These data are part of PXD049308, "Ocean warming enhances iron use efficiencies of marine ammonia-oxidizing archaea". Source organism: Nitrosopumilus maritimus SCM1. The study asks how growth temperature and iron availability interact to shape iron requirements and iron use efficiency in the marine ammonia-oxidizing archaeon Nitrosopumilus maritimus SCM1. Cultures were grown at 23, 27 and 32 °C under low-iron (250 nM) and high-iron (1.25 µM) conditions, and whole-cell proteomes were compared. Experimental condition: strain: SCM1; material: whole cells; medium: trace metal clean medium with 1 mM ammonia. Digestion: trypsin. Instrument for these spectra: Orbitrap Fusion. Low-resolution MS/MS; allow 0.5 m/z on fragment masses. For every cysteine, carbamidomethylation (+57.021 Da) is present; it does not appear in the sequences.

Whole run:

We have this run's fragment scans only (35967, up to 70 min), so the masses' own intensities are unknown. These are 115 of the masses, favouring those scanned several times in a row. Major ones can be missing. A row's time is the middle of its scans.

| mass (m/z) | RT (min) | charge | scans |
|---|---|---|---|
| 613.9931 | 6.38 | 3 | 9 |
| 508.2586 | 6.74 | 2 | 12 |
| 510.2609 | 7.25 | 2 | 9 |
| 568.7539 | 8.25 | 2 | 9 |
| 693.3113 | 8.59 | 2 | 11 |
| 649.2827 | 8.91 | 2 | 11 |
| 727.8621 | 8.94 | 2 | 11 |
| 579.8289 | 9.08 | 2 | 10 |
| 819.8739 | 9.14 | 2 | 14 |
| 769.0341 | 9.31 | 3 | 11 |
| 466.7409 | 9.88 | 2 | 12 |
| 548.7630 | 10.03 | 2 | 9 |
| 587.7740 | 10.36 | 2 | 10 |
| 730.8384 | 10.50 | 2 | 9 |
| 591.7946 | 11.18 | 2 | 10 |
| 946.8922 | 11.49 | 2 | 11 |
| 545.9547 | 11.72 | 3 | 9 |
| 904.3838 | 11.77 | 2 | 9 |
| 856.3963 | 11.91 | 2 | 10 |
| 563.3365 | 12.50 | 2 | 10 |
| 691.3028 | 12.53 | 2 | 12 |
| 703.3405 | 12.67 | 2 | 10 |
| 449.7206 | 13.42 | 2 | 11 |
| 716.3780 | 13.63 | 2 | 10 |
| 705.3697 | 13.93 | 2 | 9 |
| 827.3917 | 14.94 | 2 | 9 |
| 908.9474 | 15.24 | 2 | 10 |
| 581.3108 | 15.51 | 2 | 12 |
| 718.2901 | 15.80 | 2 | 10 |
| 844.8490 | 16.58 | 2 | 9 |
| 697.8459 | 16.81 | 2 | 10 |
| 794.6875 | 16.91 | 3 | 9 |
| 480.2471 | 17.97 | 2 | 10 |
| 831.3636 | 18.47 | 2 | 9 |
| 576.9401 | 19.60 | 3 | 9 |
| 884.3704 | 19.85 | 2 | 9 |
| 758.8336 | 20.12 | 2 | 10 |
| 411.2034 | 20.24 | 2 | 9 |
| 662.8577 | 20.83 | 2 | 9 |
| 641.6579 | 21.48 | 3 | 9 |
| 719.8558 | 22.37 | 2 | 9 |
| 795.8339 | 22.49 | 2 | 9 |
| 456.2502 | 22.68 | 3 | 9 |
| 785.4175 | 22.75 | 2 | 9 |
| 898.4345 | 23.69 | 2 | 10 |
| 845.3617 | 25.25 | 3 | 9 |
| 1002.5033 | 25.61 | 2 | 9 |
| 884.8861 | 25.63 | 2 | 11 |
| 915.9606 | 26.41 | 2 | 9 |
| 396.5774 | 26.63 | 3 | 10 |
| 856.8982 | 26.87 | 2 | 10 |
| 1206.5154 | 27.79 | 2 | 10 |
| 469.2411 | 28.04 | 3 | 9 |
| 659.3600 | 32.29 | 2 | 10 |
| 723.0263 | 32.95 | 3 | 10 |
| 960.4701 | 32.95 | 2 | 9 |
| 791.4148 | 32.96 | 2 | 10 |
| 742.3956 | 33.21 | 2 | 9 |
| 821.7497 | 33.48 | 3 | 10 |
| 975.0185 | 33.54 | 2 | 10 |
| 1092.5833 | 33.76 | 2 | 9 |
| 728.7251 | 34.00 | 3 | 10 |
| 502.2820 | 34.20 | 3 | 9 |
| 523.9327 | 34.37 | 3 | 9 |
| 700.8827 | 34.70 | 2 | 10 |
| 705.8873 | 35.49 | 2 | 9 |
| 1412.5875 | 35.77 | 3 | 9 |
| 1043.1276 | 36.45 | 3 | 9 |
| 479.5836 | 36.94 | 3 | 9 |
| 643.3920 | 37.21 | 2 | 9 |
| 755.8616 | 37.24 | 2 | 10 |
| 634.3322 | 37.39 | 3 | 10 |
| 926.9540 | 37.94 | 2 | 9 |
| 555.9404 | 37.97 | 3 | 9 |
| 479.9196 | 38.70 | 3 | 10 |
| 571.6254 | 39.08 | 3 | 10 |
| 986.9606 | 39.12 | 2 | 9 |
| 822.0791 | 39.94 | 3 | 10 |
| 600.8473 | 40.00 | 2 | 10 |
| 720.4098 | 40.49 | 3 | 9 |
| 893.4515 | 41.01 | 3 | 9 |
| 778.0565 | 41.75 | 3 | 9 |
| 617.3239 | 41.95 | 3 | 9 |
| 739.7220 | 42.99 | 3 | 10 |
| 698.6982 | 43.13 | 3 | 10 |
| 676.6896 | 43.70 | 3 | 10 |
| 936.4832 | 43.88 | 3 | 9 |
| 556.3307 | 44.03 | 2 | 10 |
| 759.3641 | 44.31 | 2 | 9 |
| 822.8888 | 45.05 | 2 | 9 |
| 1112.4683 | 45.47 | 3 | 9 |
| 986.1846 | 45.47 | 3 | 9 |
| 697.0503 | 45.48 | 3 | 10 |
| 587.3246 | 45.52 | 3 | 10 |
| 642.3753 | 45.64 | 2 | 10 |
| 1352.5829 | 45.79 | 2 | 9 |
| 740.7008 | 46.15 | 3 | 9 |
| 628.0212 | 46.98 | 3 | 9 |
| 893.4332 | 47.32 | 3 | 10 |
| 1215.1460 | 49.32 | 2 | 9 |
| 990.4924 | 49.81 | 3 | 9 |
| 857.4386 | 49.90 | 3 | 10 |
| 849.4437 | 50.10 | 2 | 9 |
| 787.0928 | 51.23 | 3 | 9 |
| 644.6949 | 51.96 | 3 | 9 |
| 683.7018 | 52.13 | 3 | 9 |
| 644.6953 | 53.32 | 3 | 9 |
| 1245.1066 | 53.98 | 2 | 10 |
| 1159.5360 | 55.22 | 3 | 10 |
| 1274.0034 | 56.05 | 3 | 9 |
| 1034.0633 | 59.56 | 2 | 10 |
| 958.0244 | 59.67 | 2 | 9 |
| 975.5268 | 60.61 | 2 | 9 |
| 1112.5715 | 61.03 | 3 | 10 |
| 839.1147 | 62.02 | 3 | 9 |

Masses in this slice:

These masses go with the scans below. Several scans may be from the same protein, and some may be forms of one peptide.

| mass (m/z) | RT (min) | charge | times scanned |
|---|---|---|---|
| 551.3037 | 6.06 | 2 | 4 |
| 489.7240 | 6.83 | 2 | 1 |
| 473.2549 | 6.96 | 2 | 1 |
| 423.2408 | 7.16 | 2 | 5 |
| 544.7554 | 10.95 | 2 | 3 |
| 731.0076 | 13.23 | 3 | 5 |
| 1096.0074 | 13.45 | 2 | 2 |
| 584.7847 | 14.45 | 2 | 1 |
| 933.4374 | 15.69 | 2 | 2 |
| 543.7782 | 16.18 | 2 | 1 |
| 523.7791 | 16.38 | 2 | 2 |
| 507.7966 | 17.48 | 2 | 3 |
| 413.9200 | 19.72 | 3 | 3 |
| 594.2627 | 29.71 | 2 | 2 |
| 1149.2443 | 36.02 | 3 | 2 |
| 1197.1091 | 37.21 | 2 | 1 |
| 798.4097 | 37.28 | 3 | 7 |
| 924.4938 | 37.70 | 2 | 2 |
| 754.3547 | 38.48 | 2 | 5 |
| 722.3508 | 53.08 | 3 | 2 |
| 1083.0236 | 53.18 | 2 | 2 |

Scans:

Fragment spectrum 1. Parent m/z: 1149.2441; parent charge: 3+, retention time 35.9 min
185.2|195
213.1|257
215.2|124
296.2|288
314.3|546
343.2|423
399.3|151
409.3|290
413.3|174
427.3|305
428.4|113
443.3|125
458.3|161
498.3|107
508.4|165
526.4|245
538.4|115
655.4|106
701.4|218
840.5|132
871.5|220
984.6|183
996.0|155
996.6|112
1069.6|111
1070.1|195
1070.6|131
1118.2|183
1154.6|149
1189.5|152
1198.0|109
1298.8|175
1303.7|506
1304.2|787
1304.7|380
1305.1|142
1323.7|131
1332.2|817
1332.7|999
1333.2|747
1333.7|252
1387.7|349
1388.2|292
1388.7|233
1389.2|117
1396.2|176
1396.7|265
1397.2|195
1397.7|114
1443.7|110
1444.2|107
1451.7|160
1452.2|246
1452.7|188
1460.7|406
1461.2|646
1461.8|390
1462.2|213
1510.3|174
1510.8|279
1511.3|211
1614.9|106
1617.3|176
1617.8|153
Candidates:
1) IVTLVEQGPNSGIFSSSDSNDQSVIGIKDDAPR (confidence 99%)
Ion assignments: {"1332.2": "y26^2", "314.3": "b3", "1303.7": "y25^2", "343.2": "y3", "1460.7": "y28^2", "427.3": "b4", "409.3": "b4-H2O", "296.2": "b3-H2O", "213.1": "b2", "526.4": "b5", "871.5": "y8", "701.4": "y6", "185.2": "a2", "984.6": "y9", "1396.2": "y27^2", "1617.3": "y31^2", "1298.8": "y12", "1510.3": "y29^2", "508.4": "b5-H2O", "458.3": "y4", "1451.7": "y28-H2O^2", "996.0": "y19^2", "399.3": "a4", "1154.6": "y22^2", "840.5": "b8", "428.4": "b4 isotope", "1069.6": "y20^2", "1198.0": "y23^2", "1614.9": "y15", "655.4": "b6"}

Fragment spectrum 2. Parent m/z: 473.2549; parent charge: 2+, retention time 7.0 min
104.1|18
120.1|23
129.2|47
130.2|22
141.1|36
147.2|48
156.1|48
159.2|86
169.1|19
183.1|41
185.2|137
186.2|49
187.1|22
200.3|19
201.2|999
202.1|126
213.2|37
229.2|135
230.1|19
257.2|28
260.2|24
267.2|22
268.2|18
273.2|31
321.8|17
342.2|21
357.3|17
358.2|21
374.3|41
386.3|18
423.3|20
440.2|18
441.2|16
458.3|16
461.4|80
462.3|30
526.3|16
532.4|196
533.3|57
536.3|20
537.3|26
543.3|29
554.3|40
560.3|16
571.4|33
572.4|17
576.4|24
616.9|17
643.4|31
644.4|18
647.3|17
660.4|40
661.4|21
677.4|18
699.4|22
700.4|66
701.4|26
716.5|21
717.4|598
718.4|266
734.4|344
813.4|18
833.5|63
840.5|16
Candidates:
1) DIGQASNIK (confidence 99%)
Ion assignments: {"201.2": "a2", "717.4": "y7", "718.4": "y7 isotope", "532.4": "y5", "229.2": "b2", "461.4": "y4", "700.4": "y7-NH3", "533.3": "y5 isotope", "147.2": "y1", "129.2": "y1-H2O", "374.3": "y3", "554.3": "b6-H2O", "660.4": "y6", "643.4": "y6-NH3", "462.3": "y4 isotope", "701.4": "y7-NH3 isotope", "260.2": "y2", "699.4": "y7-H2O", "661.4": "y6 isotope"}

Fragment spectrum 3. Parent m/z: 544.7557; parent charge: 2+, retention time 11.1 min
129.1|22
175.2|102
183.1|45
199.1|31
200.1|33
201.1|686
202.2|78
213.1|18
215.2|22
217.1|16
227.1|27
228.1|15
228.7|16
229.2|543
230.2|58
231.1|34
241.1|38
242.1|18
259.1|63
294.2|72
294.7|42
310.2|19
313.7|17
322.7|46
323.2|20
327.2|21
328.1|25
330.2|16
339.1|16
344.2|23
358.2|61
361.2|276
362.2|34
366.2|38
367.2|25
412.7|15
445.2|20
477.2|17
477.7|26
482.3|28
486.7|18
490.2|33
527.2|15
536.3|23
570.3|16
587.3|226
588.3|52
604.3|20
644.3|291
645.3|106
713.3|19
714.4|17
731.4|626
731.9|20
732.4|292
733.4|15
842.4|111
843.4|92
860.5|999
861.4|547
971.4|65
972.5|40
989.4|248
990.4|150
Candidates:
1) VEESGPEWR (confidence 99%)
Ion assignments: {"860.5": "y7", "201.1": "a2", "731.4": "y6", "861.4": "y7 isotope", "229.2": "b2", "644.3": "y5", "361.2": "y2", "989.4": "y8", "587.3": "y4", "990.4": "y8 isotope", "842.4": "y7-H2O", "645.3": "y5 isotope", "175.2": "y1", "294.2": "y4^2", "971.4": "y8-H2O", "358.2": "b3", "588.3": "y4 isotope", "322.7": "y5^2", "366.2": "y6^2", "362.2": "y2 isotope", "490.2": "y3", "344.2": "y2-NH3", "445.2": "b4", "330.2": "a3"}

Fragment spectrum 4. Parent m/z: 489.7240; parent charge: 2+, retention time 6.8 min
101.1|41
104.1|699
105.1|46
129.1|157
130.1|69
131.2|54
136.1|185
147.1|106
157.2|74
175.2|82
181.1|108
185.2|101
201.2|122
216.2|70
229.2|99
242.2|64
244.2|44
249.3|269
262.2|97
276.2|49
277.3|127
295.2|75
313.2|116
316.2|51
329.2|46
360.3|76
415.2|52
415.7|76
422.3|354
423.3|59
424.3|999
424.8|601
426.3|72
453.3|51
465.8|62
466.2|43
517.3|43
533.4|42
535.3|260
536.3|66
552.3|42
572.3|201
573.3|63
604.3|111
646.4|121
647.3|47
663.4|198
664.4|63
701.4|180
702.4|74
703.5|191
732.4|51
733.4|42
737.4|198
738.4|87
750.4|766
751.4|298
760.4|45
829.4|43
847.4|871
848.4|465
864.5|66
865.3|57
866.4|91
Candidates:
1) MPSQICDK (confidence 99%)
Ion assignments: {"424.3": "y7^2", "847.4": "y7", "750.4": "y6", "848.4": "y7 isotope", "422.3": "y3", "751.4": "y6 isotope", "535.3": "y4", "663.4": "y5", "129.1": "y1-H2O", "201.2": "a2", "646.4": "y5-NH3", "147.1": "y1", "229.2": "b2", "262.2": "y2", "426.3": "b4-H2O", "536.3": "y4 isotope", "664.4": "y5 isotope", "423.3": "y3 isotope", "316.2": "b3", "732.4": "y6-H2O", "647.3": "y5-NH3 isotope", "244.2": "y2-H2O", "517.3": "y4-H2O", "829.4": "y7-H2O"}

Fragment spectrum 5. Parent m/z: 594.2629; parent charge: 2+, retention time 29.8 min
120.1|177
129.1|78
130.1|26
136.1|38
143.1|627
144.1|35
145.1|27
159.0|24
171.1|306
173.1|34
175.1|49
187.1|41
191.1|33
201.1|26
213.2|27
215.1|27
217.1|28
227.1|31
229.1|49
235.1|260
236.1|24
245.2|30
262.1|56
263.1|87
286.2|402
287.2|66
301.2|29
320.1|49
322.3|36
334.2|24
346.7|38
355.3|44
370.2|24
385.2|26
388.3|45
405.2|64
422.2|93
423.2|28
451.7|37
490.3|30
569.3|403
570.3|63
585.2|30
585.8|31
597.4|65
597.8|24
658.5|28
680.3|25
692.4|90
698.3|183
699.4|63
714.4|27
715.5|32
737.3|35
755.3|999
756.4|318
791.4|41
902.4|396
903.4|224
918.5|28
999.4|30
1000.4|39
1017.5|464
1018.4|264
Candidates:
1) GLDFGEFCSR (confidence 99%)
Ion assignments: {"755.3": "y6", "143.1": "a2", "1017.5": "y8", "569.3": "y4", "286.2": "b3", "902.4": "y7", "756.4": "y6 isotope", "171.1": "b2", "1018.4": "y8 isotope", "903.4": "y7 isotope", "698.3": "y5", "120.1": "Imm-F", "422.2": "y3", "699.4": "y5 isotope", "570.3": "y4 isotope", "262.1": "y2", "175.1": "y1", "1000.4": "y8-NH3", "451.7": "y7^2", "737.3": "y6-H2O", "490.3": "b5", "245.2": "y2-NH3", "999.4": "y8-H2O", "423.2": "y3 isotope", "680.3": "y5-H2O"}

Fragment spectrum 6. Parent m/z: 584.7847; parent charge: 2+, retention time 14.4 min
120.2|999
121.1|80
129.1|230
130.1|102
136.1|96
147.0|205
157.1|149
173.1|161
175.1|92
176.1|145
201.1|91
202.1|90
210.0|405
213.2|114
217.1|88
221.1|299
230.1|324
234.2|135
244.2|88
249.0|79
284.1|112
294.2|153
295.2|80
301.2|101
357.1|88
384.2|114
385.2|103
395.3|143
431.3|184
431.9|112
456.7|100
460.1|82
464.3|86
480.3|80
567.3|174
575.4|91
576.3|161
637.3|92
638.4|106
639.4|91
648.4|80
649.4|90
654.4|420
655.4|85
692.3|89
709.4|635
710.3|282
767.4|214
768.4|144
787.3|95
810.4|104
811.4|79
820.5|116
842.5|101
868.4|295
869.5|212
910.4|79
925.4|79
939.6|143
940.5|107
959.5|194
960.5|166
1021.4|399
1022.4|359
Candidates:
1) NDATLSSSAFR (confidence 99%)
Ion assignments: {"120.2": "Imm-F", "654.4": "y6", "230.1": "b2", "868.4": "y8", "767.4": "y7", "869.5": "y8 isotope", "567.3": "y5", "157.1": "y1-H2O", "939.6": "y9", "213.2": "b2-NH3", "384.2": "b4-H2O", "284.1": "b3-NH3", "940.5": "y9 isotope", "301.2": "b3", "175.1": "y1", "637.3": "y6-NH3", "655.4": "y6 isotope", "480.3": "y4"}

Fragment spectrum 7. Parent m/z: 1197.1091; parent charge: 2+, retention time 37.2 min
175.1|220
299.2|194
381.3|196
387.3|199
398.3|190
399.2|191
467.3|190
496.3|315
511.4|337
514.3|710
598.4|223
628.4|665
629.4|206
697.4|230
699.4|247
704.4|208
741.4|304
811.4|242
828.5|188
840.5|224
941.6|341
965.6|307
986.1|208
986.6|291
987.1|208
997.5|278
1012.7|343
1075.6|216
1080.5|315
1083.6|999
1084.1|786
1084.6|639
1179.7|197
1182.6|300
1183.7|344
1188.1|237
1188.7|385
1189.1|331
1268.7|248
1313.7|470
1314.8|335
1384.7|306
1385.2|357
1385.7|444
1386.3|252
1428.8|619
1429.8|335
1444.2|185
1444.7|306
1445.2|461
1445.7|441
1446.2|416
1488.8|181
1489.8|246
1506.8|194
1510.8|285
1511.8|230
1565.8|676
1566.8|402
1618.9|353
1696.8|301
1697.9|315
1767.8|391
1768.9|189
Candidates:
1) AGVPTSLAMHDMGLATVINPQNR (confidence 99%)
Ion assignments: {"1083.6": "y20^2", "514.3": "y4", "1565.8": "y14", "628.4": "y5", "1428.8": "y13", "1313.7": "y12", "1566.8": "y14 isotope", "1767.8": "y16", "1012.7": "y9", "941.6": "y8", "1429.8": "y13 isotope", "1314.8": "y12 isotope", "1697.9": "y15 isotope", "496.3": "y4-H2O", "1080.5": "b11", "965.6": "b10", "741.4": "y6", "1696.8": "y15", "1182.6": "y11", "1268.7": "b13", "1188.1": "precursor-H2O^2", "697.4": "b8", "840.5": "y7", "598.4": "a7", "175.1": "y1", "629.4": "y5 isotope", "399.2": "y3-H2O", "398.3": "a5", "1768.9": "y16 isotope", "828.5": "b9"}

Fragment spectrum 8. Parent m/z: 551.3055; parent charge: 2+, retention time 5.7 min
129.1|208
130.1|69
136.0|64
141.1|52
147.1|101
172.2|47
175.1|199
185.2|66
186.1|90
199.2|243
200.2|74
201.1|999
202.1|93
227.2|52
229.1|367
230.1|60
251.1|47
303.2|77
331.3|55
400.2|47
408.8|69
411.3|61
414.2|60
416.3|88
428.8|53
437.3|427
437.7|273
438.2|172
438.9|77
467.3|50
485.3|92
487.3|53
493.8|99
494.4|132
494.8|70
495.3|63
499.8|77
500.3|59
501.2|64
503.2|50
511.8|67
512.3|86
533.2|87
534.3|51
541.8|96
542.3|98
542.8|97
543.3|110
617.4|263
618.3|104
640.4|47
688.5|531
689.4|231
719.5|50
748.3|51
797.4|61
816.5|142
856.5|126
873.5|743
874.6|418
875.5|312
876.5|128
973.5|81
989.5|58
Compared with scan 2, the neutral mass is about 156.10 Da heavier. Shared peaks include scan 2's b2. Moved by the same mass: scan 2's y1 to 303.2 (y2 here), y2 to 416.3 (y3 here), y4 to 617.4 (y5 here), y5 to 688.5 (y6 here), y6 to 816.5 (y7 here).
Candidates:
1) DIGQASNIKR (confidence 99%)
Ion assignments: {"201.1": "a2", "873.5": "y8", "688.5": "y6", "437.3": "y8^2", "874.6": "y8 isotope", "229.1": "b2", "617.4": "y5", "689.4": "y6 isotope", "175.1": "y1", "816.5": "y7", "856.5": "y8-NH3", "618.3": "y5 isotope", "493.8": "y9^2", "542.3": "precursor-H2O^2", "485.3": "b5", "416.3": "y3", "512.3": "y4-H2O", "303.2": "y2", "408.8": "y7^2", "414.2": "b4", "467.3": "b5-H2O"}

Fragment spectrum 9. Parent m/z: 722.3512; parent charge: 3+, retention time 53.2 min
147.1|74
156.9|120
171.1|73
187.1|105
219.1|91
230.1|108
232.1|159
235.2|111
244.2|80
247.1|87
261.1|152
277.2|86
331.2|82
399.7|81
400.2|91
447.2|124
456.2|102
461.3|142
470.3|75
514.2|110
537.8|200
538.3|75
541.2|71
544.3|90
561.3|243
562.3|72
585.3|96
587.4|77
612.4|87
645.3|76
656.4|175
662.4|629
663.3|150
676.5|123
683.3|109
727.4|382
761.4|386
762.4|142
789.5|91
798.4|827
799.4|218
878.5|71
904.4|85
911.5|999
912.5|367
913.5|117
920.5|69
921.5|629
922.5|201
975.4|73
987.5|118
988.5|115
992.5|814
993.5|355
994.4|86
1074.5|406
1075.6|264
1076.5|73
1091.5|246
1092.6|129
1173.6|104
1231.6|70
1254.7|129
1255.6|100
Candidates:
1) DPMGLAAAALYVACVTNGENK (confidence 98%)
Ion assignments: {"911.5": "b10 or y18^2", "798.4": "b9", "992.5": "y9", "662.4": "y6", "921.5": "y8", "1074.5": "b11", "761.4": "y7", "727.4": "b8", "993.5": "y9 isotope", "1075.6": "b11 isotope", "1091.5": "y10", "561.3": "y5", "799.4": "b9 isotope", "922.5": "y8 isotope", "656.4": "b7", "261.1": "y2", "663.3": "y6 isotope", "461.3": "y8^2", "762.4": "y7 isotope", "1254.7": "y11", "1092.6": "y10 isotope", "447.2": "y4", "514.2": "b5", "1173.6": "b12", "456.2": "b10^2", "1255.6": "y11 isotope", "585.3": "b6", "544.3": "y5-NH3", "904.4": "y8-NH3", "399.7": "b9^2", "244.2": "y2-NH3", "587.4": "b12^2", "645.3": "y6-NH3", "147.1": "y1", "975.4": "y9-NH3", "562.3": "y5 isotope"}

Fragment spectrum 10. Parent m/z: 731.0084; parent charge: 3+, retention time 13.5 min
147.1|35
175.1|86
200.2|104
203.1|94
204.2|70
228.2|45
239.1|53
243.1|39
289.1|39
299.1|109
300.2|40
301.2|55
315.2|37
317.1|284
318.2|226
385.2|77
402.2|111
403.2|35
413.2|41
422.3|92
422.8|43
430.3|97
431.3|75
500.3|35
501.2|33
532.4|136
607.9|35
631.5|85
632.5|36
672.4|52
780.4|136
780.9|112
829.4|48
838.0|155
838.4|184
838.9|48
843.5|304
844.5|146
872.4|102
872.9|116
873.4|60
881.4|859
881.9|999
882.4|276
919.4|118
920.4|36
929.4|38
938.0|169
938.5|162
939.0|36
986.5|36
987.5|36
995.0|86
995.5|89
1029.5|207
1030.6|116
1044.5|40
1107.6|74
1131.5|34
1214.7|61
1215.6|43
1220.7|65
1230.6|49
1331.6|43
Candidates:
1) DSNISDTDEGKGEPDVTINGK (confidence 99%)
Ion assignments: {"843.5": "y8", "317.1": "b3", "318.2": "y3", "1029.5": "y10 or y20-H2O^2", "838.0": "y16^2", "844.5": "y8 isotope", "532.4": "y5", "780.4": "y15^2", "402.2": "a4", "299.1": "b3-H2O", "430.3": "b4", "203.1": "b2", "422.3": "y8^2", "175.1": "a2", "631.5": "y6", "1214.7": "y12", "301.2": "y3-NH3", "672.4": "y13^2", "1215.6": "y12 isotope", "1331.6": "b13-NH3", "289.1": "a3", "632.5": "y6 isotope", "147.1": "y1", "607.9": "y12^2", "500.3": "b5-NH3"}

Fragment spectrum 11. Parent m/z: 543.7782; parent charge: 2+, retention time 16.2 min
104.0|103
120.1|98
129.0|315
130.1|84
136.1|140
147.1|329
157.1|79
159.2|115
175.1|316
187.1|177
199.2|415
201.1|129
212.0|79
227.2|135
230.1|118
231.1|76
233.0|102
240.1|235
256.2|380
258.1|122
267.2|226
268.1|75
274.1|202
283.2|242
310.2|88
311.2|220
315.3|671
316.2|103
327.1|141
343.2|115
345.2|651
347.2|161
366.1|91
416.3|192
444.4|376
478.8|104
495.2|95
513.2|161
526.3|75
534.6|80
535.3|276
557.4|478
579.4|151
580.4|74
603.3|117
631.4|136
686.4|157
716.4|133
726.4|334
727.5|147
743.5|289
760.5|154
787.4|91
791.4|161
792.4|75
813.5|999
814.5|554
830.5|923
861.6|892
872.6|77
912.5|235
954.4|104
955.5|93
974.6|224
Candidates:
1) SSVSFYTPAK (confidence 99%)
Ion assignments: {"813.5": "y7", "315.3": "y3", "814.5": "y7 isotope", "256.2": "b3-H2O", "726.4": "y6", "147.1": "a2 or y1", "175.1": "b2", "129.0": "y1-H2O", "912.5": "y8", "274.1": "b3", "416.3": "y4", "579.4": "y5", "727.5": "y6 isotope", "136.1": "Imm-Y", "201.1": "y2-NH3", "343.2": "b4-H2O", "120.1": "Imm-F", "157.1": "b2-H2O", "580.4": "y5 isotope"}

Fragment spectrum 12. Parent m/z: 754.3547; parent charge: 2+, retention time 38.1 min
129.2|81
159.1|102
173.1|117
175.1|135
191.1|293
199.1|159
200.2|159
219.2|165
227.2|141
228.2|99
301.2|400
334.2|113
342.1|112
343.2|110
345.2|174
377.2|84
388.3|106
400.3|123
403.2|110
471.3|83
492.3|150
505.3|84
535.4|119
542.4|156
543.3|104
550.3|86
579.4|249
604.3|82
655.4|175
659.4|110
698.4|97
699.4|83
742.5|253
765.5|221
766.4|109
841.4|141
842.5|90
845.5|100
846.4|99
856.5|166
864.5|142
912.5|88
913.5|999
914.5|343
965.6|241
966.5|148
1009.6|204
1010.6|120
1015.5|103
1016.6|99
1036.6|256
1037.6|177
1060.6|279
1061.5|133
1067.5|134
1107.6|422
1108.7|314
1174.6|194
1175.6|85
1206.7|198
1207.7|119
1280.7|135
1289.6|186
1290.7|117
Candidates:
1) AFDNFGNYSFGIR (confidence 99%)
Ion assignments: {"913.5": "y8", "914.5": "y8 isotope", "191.1": "a2", "1060.6": "y9", "742.5": "y6", "579.4": "y5", "1174.6": "y10", "1289.6": "y11", "345.2": "y3", "856.5": "y7", "219.2": "b2", "492.3": "y4", "175.1": "y1", "1061.5": "y9 isotope", "1290.7": "y11 isotope", "334.2": "b3", "912.5": "b8-NH3", "1175.6": "y10 isotope"}

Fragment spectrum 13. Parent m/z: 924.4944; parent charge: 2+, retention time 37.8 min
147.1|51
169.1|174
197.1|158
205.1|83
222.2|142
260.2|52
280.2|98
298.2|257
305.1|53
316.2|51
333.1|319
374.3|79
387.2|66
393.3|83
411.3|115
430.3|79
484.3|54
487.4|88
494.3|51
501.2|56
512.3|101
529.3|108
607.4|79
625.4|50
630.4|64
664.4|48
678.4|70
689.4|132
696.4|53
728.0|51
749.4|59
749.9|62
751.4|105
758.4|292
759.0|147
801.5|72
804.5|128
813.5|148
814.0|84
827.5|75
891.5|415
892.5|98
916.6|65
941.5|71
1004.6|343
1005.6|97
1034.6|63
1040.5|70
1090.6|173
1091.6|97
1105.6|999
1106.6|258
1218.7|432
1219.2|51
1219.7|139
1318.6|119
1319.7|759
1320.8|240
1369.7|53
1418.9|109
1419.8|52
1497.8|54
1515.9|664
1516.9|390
Candidates:
1) FGQPVTITLSDSDLNLK (confidence 99%)
Ion assignments: {"1105.6": "y10", "1319.7": "y12", "1515.9": "y14", "1218.7": "y11", "891.5": "y8", "1516.9": "y14 isotope", "1004.6": "y9", "333.1": "b3", "758.4": "y14^2", "1106.6": "y10 isotope", "1320.8": "y12 isotope", "813.5": "y15-H2O^2", "689.4": "y6", "804.5": "y7", "1418.9": "y13", "529.3": "b5", "512.3": "b5-NH3", "892.5": "y8 isotope", "1005.6": "y9 isotope", "487.4": "y4", "205.1": "b2", "430.3": "b4", "374.3": "y3", "827.5": "b8-NH3", "630.4": "b6", "749.4": "y14-H2O^2", "501.2": "a5", "1497.8": "y14-H2O", "305.1": "a3", "260.2": "y2", "1419.8": "y13 isotope", "147.1": "y1", "316.2": "b3-NH3"}

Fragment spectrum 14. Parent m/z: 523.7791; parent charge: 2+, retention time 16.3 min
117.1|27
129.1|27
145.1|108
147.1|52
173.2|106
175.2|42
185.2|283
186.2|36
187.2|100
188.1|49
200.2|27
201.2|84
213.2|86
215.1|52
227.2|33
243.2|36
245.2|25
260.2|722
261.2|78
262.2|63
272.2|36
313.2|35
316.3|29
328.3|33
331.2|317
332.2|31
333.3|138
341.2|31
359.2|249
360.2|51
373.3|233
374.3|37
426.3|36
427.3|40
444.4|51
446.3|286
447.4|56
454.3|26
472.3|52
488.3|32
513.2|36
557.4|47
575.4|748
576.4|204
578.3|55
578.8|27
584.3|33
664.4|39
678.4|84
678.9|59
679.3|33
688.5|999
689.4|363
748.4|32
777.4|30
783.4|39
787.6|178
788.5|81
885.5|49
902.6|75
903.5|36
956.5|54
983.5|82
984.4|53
Candidates:
1) SGDVIEIASR (confidence 99%)
Ion assignments: {"688.5": "y6", "575.4": "y5", "260.2": "b3", "689.4": "y6 isotope", "331.2": "a4", "446.3": "y4", "359.2": "b4", "576.4": "y5 isotope", "787.6": "y7", "333.3": "y3", "145.1": "b2", "788.5": "y7 isotope", "902.6": "y8", "262.2": "y2", "447.4": "y4 isotope", "472.3": "b5", "360.2": "b4 isotope", "885.5": "y8-NH3", "557.4": "y5-H2O", "175.2": "y1", "903.5": "y8 isotope", "341.2": "b4-H2O", "316.3": "y3-NH3", "117.1": "a2", "454.3": "b5-H2O", "245.2": "y2-NH3"}

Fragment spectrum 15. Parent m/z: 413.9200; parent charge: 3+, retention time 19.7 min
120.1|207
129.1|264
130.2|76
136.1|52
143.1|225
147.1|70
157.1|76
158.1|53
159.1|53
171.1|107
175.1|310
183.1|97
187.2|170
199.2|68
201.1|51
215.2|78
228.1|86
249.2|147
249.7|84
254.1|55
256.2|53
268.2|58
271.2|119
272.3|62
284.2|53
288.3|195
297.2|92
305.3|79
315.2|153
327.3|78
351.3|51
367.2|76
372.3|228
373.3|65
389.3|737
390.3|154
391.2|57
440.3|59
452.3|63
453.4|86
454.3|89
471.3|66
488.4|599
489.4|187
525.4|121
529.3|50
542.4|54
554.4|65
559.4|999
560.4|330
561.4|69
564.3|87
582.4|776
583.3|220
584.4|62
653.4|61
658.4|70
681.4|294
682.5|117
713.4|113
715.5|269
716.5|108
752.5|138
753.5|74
Candidates:
1) KGEPIGVAVTIR (confidence 99%)
Ion assignments: {"559.4": "y5", "582.4": "b6", "389.3": "y3", "488.4": "y4", "560.4": "y5 isotope", "175.1": "y1", "681.4": "b7", "715.5": "y7", "372.3": "y3-NH3", "583.3": "b6 isotope", "288.3": "y2", "489.4": "y4 isotope", "390.3": "y3 isotope", "315.2": "b3", "752.5": "b8", "525.4": "b5", "271.2": "y2-NH3", "682.5": "b7 isotope", "716.5": "y7 isotope", "297.2": "b3-H2O", "454.3": "y9-H2O^2", "753.5": "b8 isotope", "658.4": "y6", "471.3": "y4-NH3", "373.3": "y3-NH3 isotope", "542.4": "y5-NH3"}

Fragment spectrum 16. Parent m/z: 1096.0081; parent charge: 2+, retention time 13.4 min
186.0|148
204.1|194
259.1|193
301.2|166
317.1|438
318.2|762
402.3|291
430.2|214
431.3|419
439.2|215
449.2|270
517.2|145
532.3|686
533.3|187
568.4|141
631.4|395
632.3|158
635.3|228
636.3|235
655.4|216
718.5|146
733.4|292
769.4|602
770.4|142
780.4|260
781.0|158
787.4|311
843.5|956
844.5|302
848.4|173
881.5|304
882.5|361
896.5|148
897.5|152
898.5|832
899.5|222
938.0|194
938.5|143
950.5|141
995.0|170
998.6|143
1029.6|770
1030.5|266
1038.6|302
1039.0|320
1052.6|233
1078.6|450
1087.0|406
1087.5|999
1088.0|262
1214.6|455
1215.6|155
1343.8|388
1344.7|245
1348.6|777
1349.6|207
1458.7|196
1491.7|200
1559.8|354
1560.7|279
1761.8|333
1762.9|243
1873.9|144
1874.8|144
The same neutral mass as scan 10, at another charge and at about the same time. Shared peaks include scan 10's b3, b4, y3, y5, y6, y8, y12 and y15^2.
Candidates:
1) DSNISDTDEGKGEPDVTINGK (confidence 99%)
Ion assignments: {"843.5": "y8", "1348.6": "b13", "1029.6": "y10", "318.2": "y3", "532.3": "y5", "1214.6": "y12", "317.1": "b3", "431.3": "y4", "1087.0": "precursor-H2O^2", "631.4": "y6", "1343.8": "y13", "1559.8": "y15", "1761.8": "y17", "1039.0": "y20^2", "881.5": "y17^2", "844.5": "y8 isotope", "733.4": "b7", "402.3": "a4", "1560.7": "b15", "1030.5": "y10 isotope", "780.4": "y15^2", "1344.7": "y13 isotope", "1762.9": "y17 isotope", "430.2": "b4", "1349.6": "b13 isotope", "1458.7": "y14", "204.1": "y2", "533.3": "y5 isotope", "848.4": "b8", "301.2": "y3-NH3", "632.3": "b6", "1215.6": "y12 isotope", "517.2": "b5", "1873.9": "b18"}

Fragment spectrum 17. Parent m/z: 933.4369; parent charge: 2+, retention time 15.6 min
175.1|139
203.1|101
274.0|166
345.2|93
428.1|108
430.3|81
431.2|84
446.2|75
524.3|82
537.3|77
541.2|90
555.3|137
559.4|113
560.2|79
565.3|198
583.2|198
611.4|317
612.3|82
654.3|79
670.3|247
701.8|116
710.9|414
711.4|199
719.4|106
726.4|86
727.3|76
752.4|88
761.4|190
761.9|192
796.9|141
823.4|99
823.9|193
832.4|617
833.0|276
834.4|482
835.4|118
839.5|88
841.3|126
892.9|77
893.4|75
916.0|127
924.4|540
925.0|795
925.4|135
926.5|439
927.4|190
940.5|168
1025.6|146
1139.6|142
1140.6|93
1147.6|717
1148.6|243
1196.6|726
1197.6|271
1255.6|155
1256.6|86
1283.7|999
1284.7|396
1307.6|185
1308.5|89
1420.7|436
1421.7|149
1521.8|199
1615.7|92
Candidates:
1) SDAATHSGNVSLDSTTFR (confidence 99%)
Ion assignments: {"1283.7": "y12", "1196.6": "y11", "832.4": "y16^2", "924.4": "precursor-H2O^2", "926.5": "y8", "1420.7": "y13", "710.9": "y13^2", "1284.7": "y12 isotope", "611.4": "y5", "1197.6": "y11 isotope", "670.3": "b7", "1521.8": "y14", "583.2": "b6", "565.3": "b6-H2O", "927.4": "y8 isotope", "761.4": "y14^2", "940.5": "b10", "274.0": "b3", "1255.6": "b13", "1421.7": "y13 isotope", "1025.6": "y9", "1139.6": "y10", "796.9": "y15^2", "175.1": "y1 or a2", "555.3": "a6", "841.3": "b9", "428.1": "b5-H2O", "203.1": "b2", "823.4": "b9-H2O", "1140.6": "b12", "345.2": "b4", "839.5": "y7", "752.4": "y14-H2O^2", "1256.6": "b13 isotope", "726.4": "y6", "524.3": "y4", "612.3": "y5 isotope", "727.3": "b8", "446.2": "b5"}

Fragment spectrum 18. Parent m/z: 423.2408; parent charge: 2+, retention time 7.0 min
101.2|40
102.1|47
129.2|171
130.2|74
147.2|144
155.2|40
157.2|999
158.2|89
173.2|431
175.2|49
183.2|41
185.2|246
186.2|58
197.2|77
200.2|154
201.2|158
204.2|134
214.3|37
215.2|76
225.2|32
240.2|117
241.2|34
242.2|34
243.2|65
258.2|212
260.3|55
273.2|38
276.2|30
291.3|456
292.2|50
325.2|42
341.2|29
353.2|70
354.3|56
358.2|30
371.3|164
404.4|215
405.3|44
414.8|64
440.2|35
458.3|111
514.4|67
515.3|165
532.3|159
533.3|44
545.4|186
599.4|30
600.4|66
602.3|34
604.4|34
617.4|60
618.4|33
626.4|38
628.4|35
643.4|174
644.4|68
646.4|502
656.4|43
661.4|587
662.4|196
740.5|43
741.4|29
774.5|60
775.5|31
Candidates:
1) ALEQISGK (confidence 99%)
Ion assignments: {"157.2": "a2", "661.4": "y6", "291.3": "y3", "185.2": "b2", "404.4": "y4", "662.4": "y6 isotope", "643.4": "y6-H2O", "129.2": "y1-H2O", "515.3": "y5-NH3", "532.3": "y5", "147.2": "y1", "204.2": "y2", "514.4": "y5-H2O", "774.5": "y7", "405.3": "y4 isotope", "533.3": "y5 isotope", "273.2": "y3-H2O", "775.5": "y7 isotope"}

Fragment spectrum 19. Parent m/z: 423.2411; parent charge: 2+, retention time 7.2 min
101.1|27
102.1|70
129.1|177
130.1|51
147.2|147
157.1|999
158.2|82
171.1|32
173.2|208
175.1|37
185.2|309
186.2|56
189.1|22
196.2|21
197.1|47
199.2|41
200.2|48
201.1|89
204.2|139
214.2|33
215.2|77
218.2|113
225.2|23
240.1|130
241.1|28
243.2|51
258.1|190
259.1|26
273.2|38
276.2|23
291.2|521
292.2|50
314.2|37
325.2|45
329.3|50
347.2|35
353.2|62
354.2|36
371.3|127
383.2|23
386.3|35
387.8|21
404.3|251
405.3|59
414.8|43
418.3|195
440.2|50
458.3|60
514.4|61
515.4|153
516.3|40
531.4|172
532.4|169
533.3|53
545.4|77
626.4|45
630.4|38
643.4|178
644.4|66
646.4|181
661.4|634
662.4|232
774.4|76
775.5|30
Same precursor as scan 18 and at about the same time. Shared peaks include scan 18's b2, y1, y2, y3, y4, y5, y6 and y7.
Candidates:
1) ALEQISGK (confidence 99%)
Ion assignments: {"157.1": "a2", "661.4": "y6", "291.2": "y3", "185.2": "b2", "404.3": "y4", "662.4": "y6 isotope", "643.4": "y6-H2O", "129.1": "y1-H2O", "532.4": "y5", "515.4": "y5-NH3", "147.2": "y1", "204.2": "y2", "774.4": "y7", "514.4": "y5-H2O", "405.3": "y4 isotope", "533.3": "y5 isotope", "516.3": "y5-NH3 isotope", "273.2": "y3-H2O", "314.2": "b3", "386.3": "y4-H2O", "775.5": "y7 isotope", "387.8": "y7^2"}

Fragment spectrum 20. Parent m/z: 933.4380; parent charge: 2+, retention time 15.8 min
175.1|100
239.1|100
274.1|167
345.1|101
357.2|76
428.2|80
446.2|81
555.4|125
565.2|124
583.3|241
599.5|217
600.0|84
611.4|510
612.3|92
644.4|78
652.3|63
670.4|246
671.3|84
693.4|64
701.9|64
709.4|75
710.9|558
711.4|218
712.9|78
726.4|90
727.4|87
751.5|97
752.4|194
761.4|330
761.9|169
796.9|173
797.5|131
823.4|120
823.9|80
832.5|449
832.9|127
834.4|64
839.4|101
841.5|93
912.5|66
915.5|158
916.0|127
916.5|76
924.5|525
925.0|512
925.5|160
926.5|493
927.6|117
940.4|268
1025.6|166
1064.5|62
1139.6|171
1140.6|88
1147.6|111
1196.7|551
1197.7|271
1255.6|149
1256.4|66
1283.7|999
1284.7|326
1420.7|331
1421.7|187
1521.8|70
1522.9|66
The same precursor as scan 17 and at about the same time. Recurring here: scan 17's y11, y12, y13, y13^2, y14, y14^2, y15^2 and y16^2.
Candidates:
1) SDAATHSGNVSLDSTTFR (confidence 99%)
Ion assignments: {"1283.7": "y12", "710.9": "y13^2", "1196.7": "y11", "924.5": "precursor-H2O^2", "611.4": "y5", "926.5": "y8", "832.5": "y16^2", "1420.7": "y13", "761.4": "y14^2", "1284.7": "y12 isotope", "1197.7": "y11 isotope", "940.4": "b10", "670.4": "b7", "583.3": "b6", "752.4": "y14-H2O^2", "1421.7": "y13 isotope", "796.9": "y15^2", "1139.6": "y10", "274.1": "b3", "1025.6": "y9", "1255.6": "b13", "555.4": "a6", "565.2": "b6-H2O", "823.4": "b9-H2O", "927.6": "y8 isotope", "345.1": "b4", "839.4": "y7", "175.1": "a2 or y1", "841.5": "b9", "612.3": "y5 isotope", "726.4": "y6", "1140.6": "b12", "671.3": "b7 isotope", "446.2": "b5", "428.2": "b5-H2O", "1521.8": "y14", "1522.9": "y14 isotope", "912.5": "a10", "1256.4": "b13 isotope", "701.9": "y13-H2O^2", "652.3": "b7-H2O"}

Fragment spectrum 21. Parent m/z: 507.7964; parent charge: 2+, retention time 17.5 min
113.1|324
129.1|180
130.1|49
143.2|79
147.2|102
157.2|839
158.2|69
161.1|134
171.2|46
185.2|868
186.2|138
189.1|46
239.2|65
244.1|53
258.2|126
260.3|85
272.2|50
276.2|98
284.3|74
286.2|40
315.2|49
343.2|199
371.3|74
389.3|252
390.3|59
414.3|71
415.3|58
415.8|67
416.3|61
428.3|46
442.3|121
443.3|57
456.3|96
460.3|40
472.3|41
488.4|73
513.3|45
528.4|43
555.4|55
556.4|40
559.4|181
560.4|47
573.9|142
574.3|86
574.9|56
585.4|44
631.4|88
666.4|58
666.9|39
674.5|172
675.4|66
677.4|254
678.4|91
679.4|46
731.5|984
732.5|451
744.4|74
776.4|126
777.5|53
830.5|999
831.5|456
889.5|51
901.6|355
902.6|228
Candidates:
1) LAVGDAVIEK (confidence 99%)
Ion assignments: {"830.5": "y8", "731.5": "y7", "185.2": "b2", "157.2": "a2", "831.5": "y8 isotope", "732.5": "y7 isotope", "901.6": "y9", "389.3": "y3", "902.6": "y9 isotope", "559.4": "y5", "129.1": "y1-H2O", "674.5": "y6", "258.2": "y2-H2O", "147.2": "y1", "276.2": "y2", "456.3": "b5", "284.3": "b3", "371.3": "y3-H2O", "488.4": "y4", "415.8": "y8^2", "675.4": "y6 isotope", "390.3": "y3 isotope", "560.4": "y5 isotope", "428.3": "a5"}

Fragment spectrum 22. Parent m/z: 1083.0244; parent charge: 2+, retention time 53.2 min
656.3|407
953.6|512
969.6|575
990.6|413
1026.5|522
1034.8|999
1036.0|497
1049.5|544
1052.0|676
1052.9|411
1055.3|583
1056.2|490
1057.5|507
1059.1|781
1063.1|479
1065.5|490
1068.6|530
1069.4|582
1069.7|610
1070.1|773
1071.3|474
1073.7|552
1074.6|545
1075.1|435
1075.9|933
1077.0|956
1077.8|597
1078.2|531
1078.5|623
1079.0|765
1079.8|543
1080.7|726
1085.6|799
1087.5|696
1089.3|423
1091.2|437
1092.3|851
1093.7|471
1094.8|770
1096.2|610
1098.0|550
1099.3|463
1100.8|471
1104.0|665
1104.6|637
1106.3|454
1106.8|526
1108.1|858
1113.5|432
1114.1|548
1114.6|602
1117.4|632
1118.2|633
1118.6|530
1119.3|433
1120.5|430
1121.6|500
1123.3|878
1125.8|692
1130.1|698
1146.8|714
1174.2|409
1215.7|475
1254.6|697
Candidates:
1) DPMGLAAAALYVACVTNGENK (confidence 60%)
2) another sequence or form (confidence 40%)
Ion assignments: {"1254.6": "y11", "656.3": "b7"}

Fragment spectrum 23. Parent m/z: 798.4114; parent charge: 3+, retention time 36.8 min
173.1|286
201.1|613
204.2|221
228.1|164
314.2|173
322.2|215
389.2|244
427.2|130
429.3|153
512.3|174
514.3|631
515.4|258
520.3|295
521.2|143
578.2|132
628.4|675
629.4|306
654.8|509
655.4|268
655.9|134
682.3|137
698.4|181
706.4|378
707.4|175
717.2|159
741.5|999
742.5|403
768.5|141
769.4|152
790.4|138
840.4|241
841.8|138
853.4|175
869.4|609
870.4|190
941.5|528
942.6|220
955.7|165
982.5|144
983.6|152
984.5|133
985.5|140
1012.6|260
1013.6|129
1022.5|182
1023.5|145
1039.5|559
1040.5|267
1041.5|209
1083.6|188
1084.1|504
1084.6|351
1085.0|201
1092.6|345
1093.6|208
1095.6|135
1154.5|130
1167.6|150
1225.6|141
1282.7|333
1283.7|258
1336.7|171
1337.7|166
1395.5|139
The same neutral mass as scan 7, at another charge and at about the same time. Shared peaks include that scan's y4, y5, y6, y7, y8, y9 and y20^2.
Candidates:
1) AGVPTSLAMHDMGLATVINPQNR (confidence 90%)
Ion assignments: {"741.5": "y6", "628.4": "y5", "514.3": "y4", "941.5": "y8", "742.5": "y6 isotope", "629.4": "y5 isotope", "1012.6": "y9", "515.4": "y4 isotope", "840.4": "y7", "942.6": "y8 isotope", "1083.6": "y20^2", "228.1": "b3", "768.5": "b16-H2O^2", "1013.6": "y9 isotope"}

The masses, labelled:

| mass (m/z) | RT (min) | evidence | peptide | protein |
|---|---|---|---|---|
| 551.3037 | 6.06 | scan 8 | DIGQASNIKR | tfb |
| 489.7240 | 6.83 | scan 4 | MPSQICDK | Peptidase (A9A445) |
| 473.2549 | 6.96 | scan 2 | DIGQASNIK | tfb |
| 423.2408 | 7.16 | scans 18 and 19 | ALEQISGK | rpl5 |
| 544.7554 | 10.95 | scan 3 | VEESGPEWR | tfb |
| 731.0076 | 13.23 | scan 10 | DSNISDTDEGKGEPDVTINGK | Peptidase (A9A445) |
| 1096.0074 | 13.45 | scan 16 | DSNISDTDEGKGEPDVTINGK | Peptidase (A9A445) |
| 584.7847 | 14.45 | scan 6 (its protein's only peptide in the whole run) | NDATLSSSAFR | folE (rests on one peptide) |
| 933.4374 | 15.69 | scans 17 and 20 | SDAATHSGNVSLDSTTFR | Peptidase (A9A445) |
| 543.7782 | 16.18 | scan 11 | SSVSFYTPAK | Peptidase (A9A445) |
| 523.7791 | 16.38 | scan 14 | SGDVIEIASR | rpl5 |
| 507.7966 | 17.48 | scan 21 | LAVGDAVIEK | tfb |
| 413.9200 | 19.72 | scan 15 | KGEPIGVAVTIR | rpl5 |
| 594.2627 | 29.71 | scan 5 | GLDFGEFCSR | Peptidase (A9A445) |
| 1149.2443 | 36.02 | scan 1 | IVTLVEQGPNSGIFSSSDSNDQSVIGIKDDAPR | Peptidase (A9A445) |
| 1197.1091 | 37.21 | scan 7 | AGVPTSLAMHDMGLATVINPQNR | tfb |
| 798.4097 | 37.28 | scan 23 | AGVPTSLAMHDMGLATVINPQNR | tfb |
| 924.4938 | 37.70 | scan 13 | FGQPVTITLSDSDLNLK | Peptidase (A9A445) |
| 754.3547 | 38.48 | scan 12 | AFDNFGNYSFGIR | rpl5 |
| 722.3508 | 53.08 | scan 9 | DPMGLAAAALYVACVTNGENK | tfb |
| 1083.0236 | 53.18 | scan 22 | DPMGLAAAALYVACVTNGENK (uncertain) | tfb, if the peptide is right |

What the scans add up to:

- Scans 1, 4, 5, 10, 11, 13, 16, 17 and 20: 7 peptides of Peptidase (Nmar_0333, A9A445). These scans cover residues 36-56, 91-100, 324-356, 704-738, 812-819 and 856-865 of its 1042 residues.
- Scans 2, 3, 7, 8, 9, 21 and 23: 6 peptides of Transcription initiation factor IIB (tfb, A9A391). These scans cover residues 41-49, 61-83, 132-141, 183-192 and 253-273 of its 302 residues. Scan 22 may belong here too.
- Scans 12, 14, 15, 18 and 19: 4 peptides of Large ribosomal subunit protein uL5 (rpl5, A9A5I2). These scans cover residues 26-43, 61-72 and 95-107 of its 173 residues.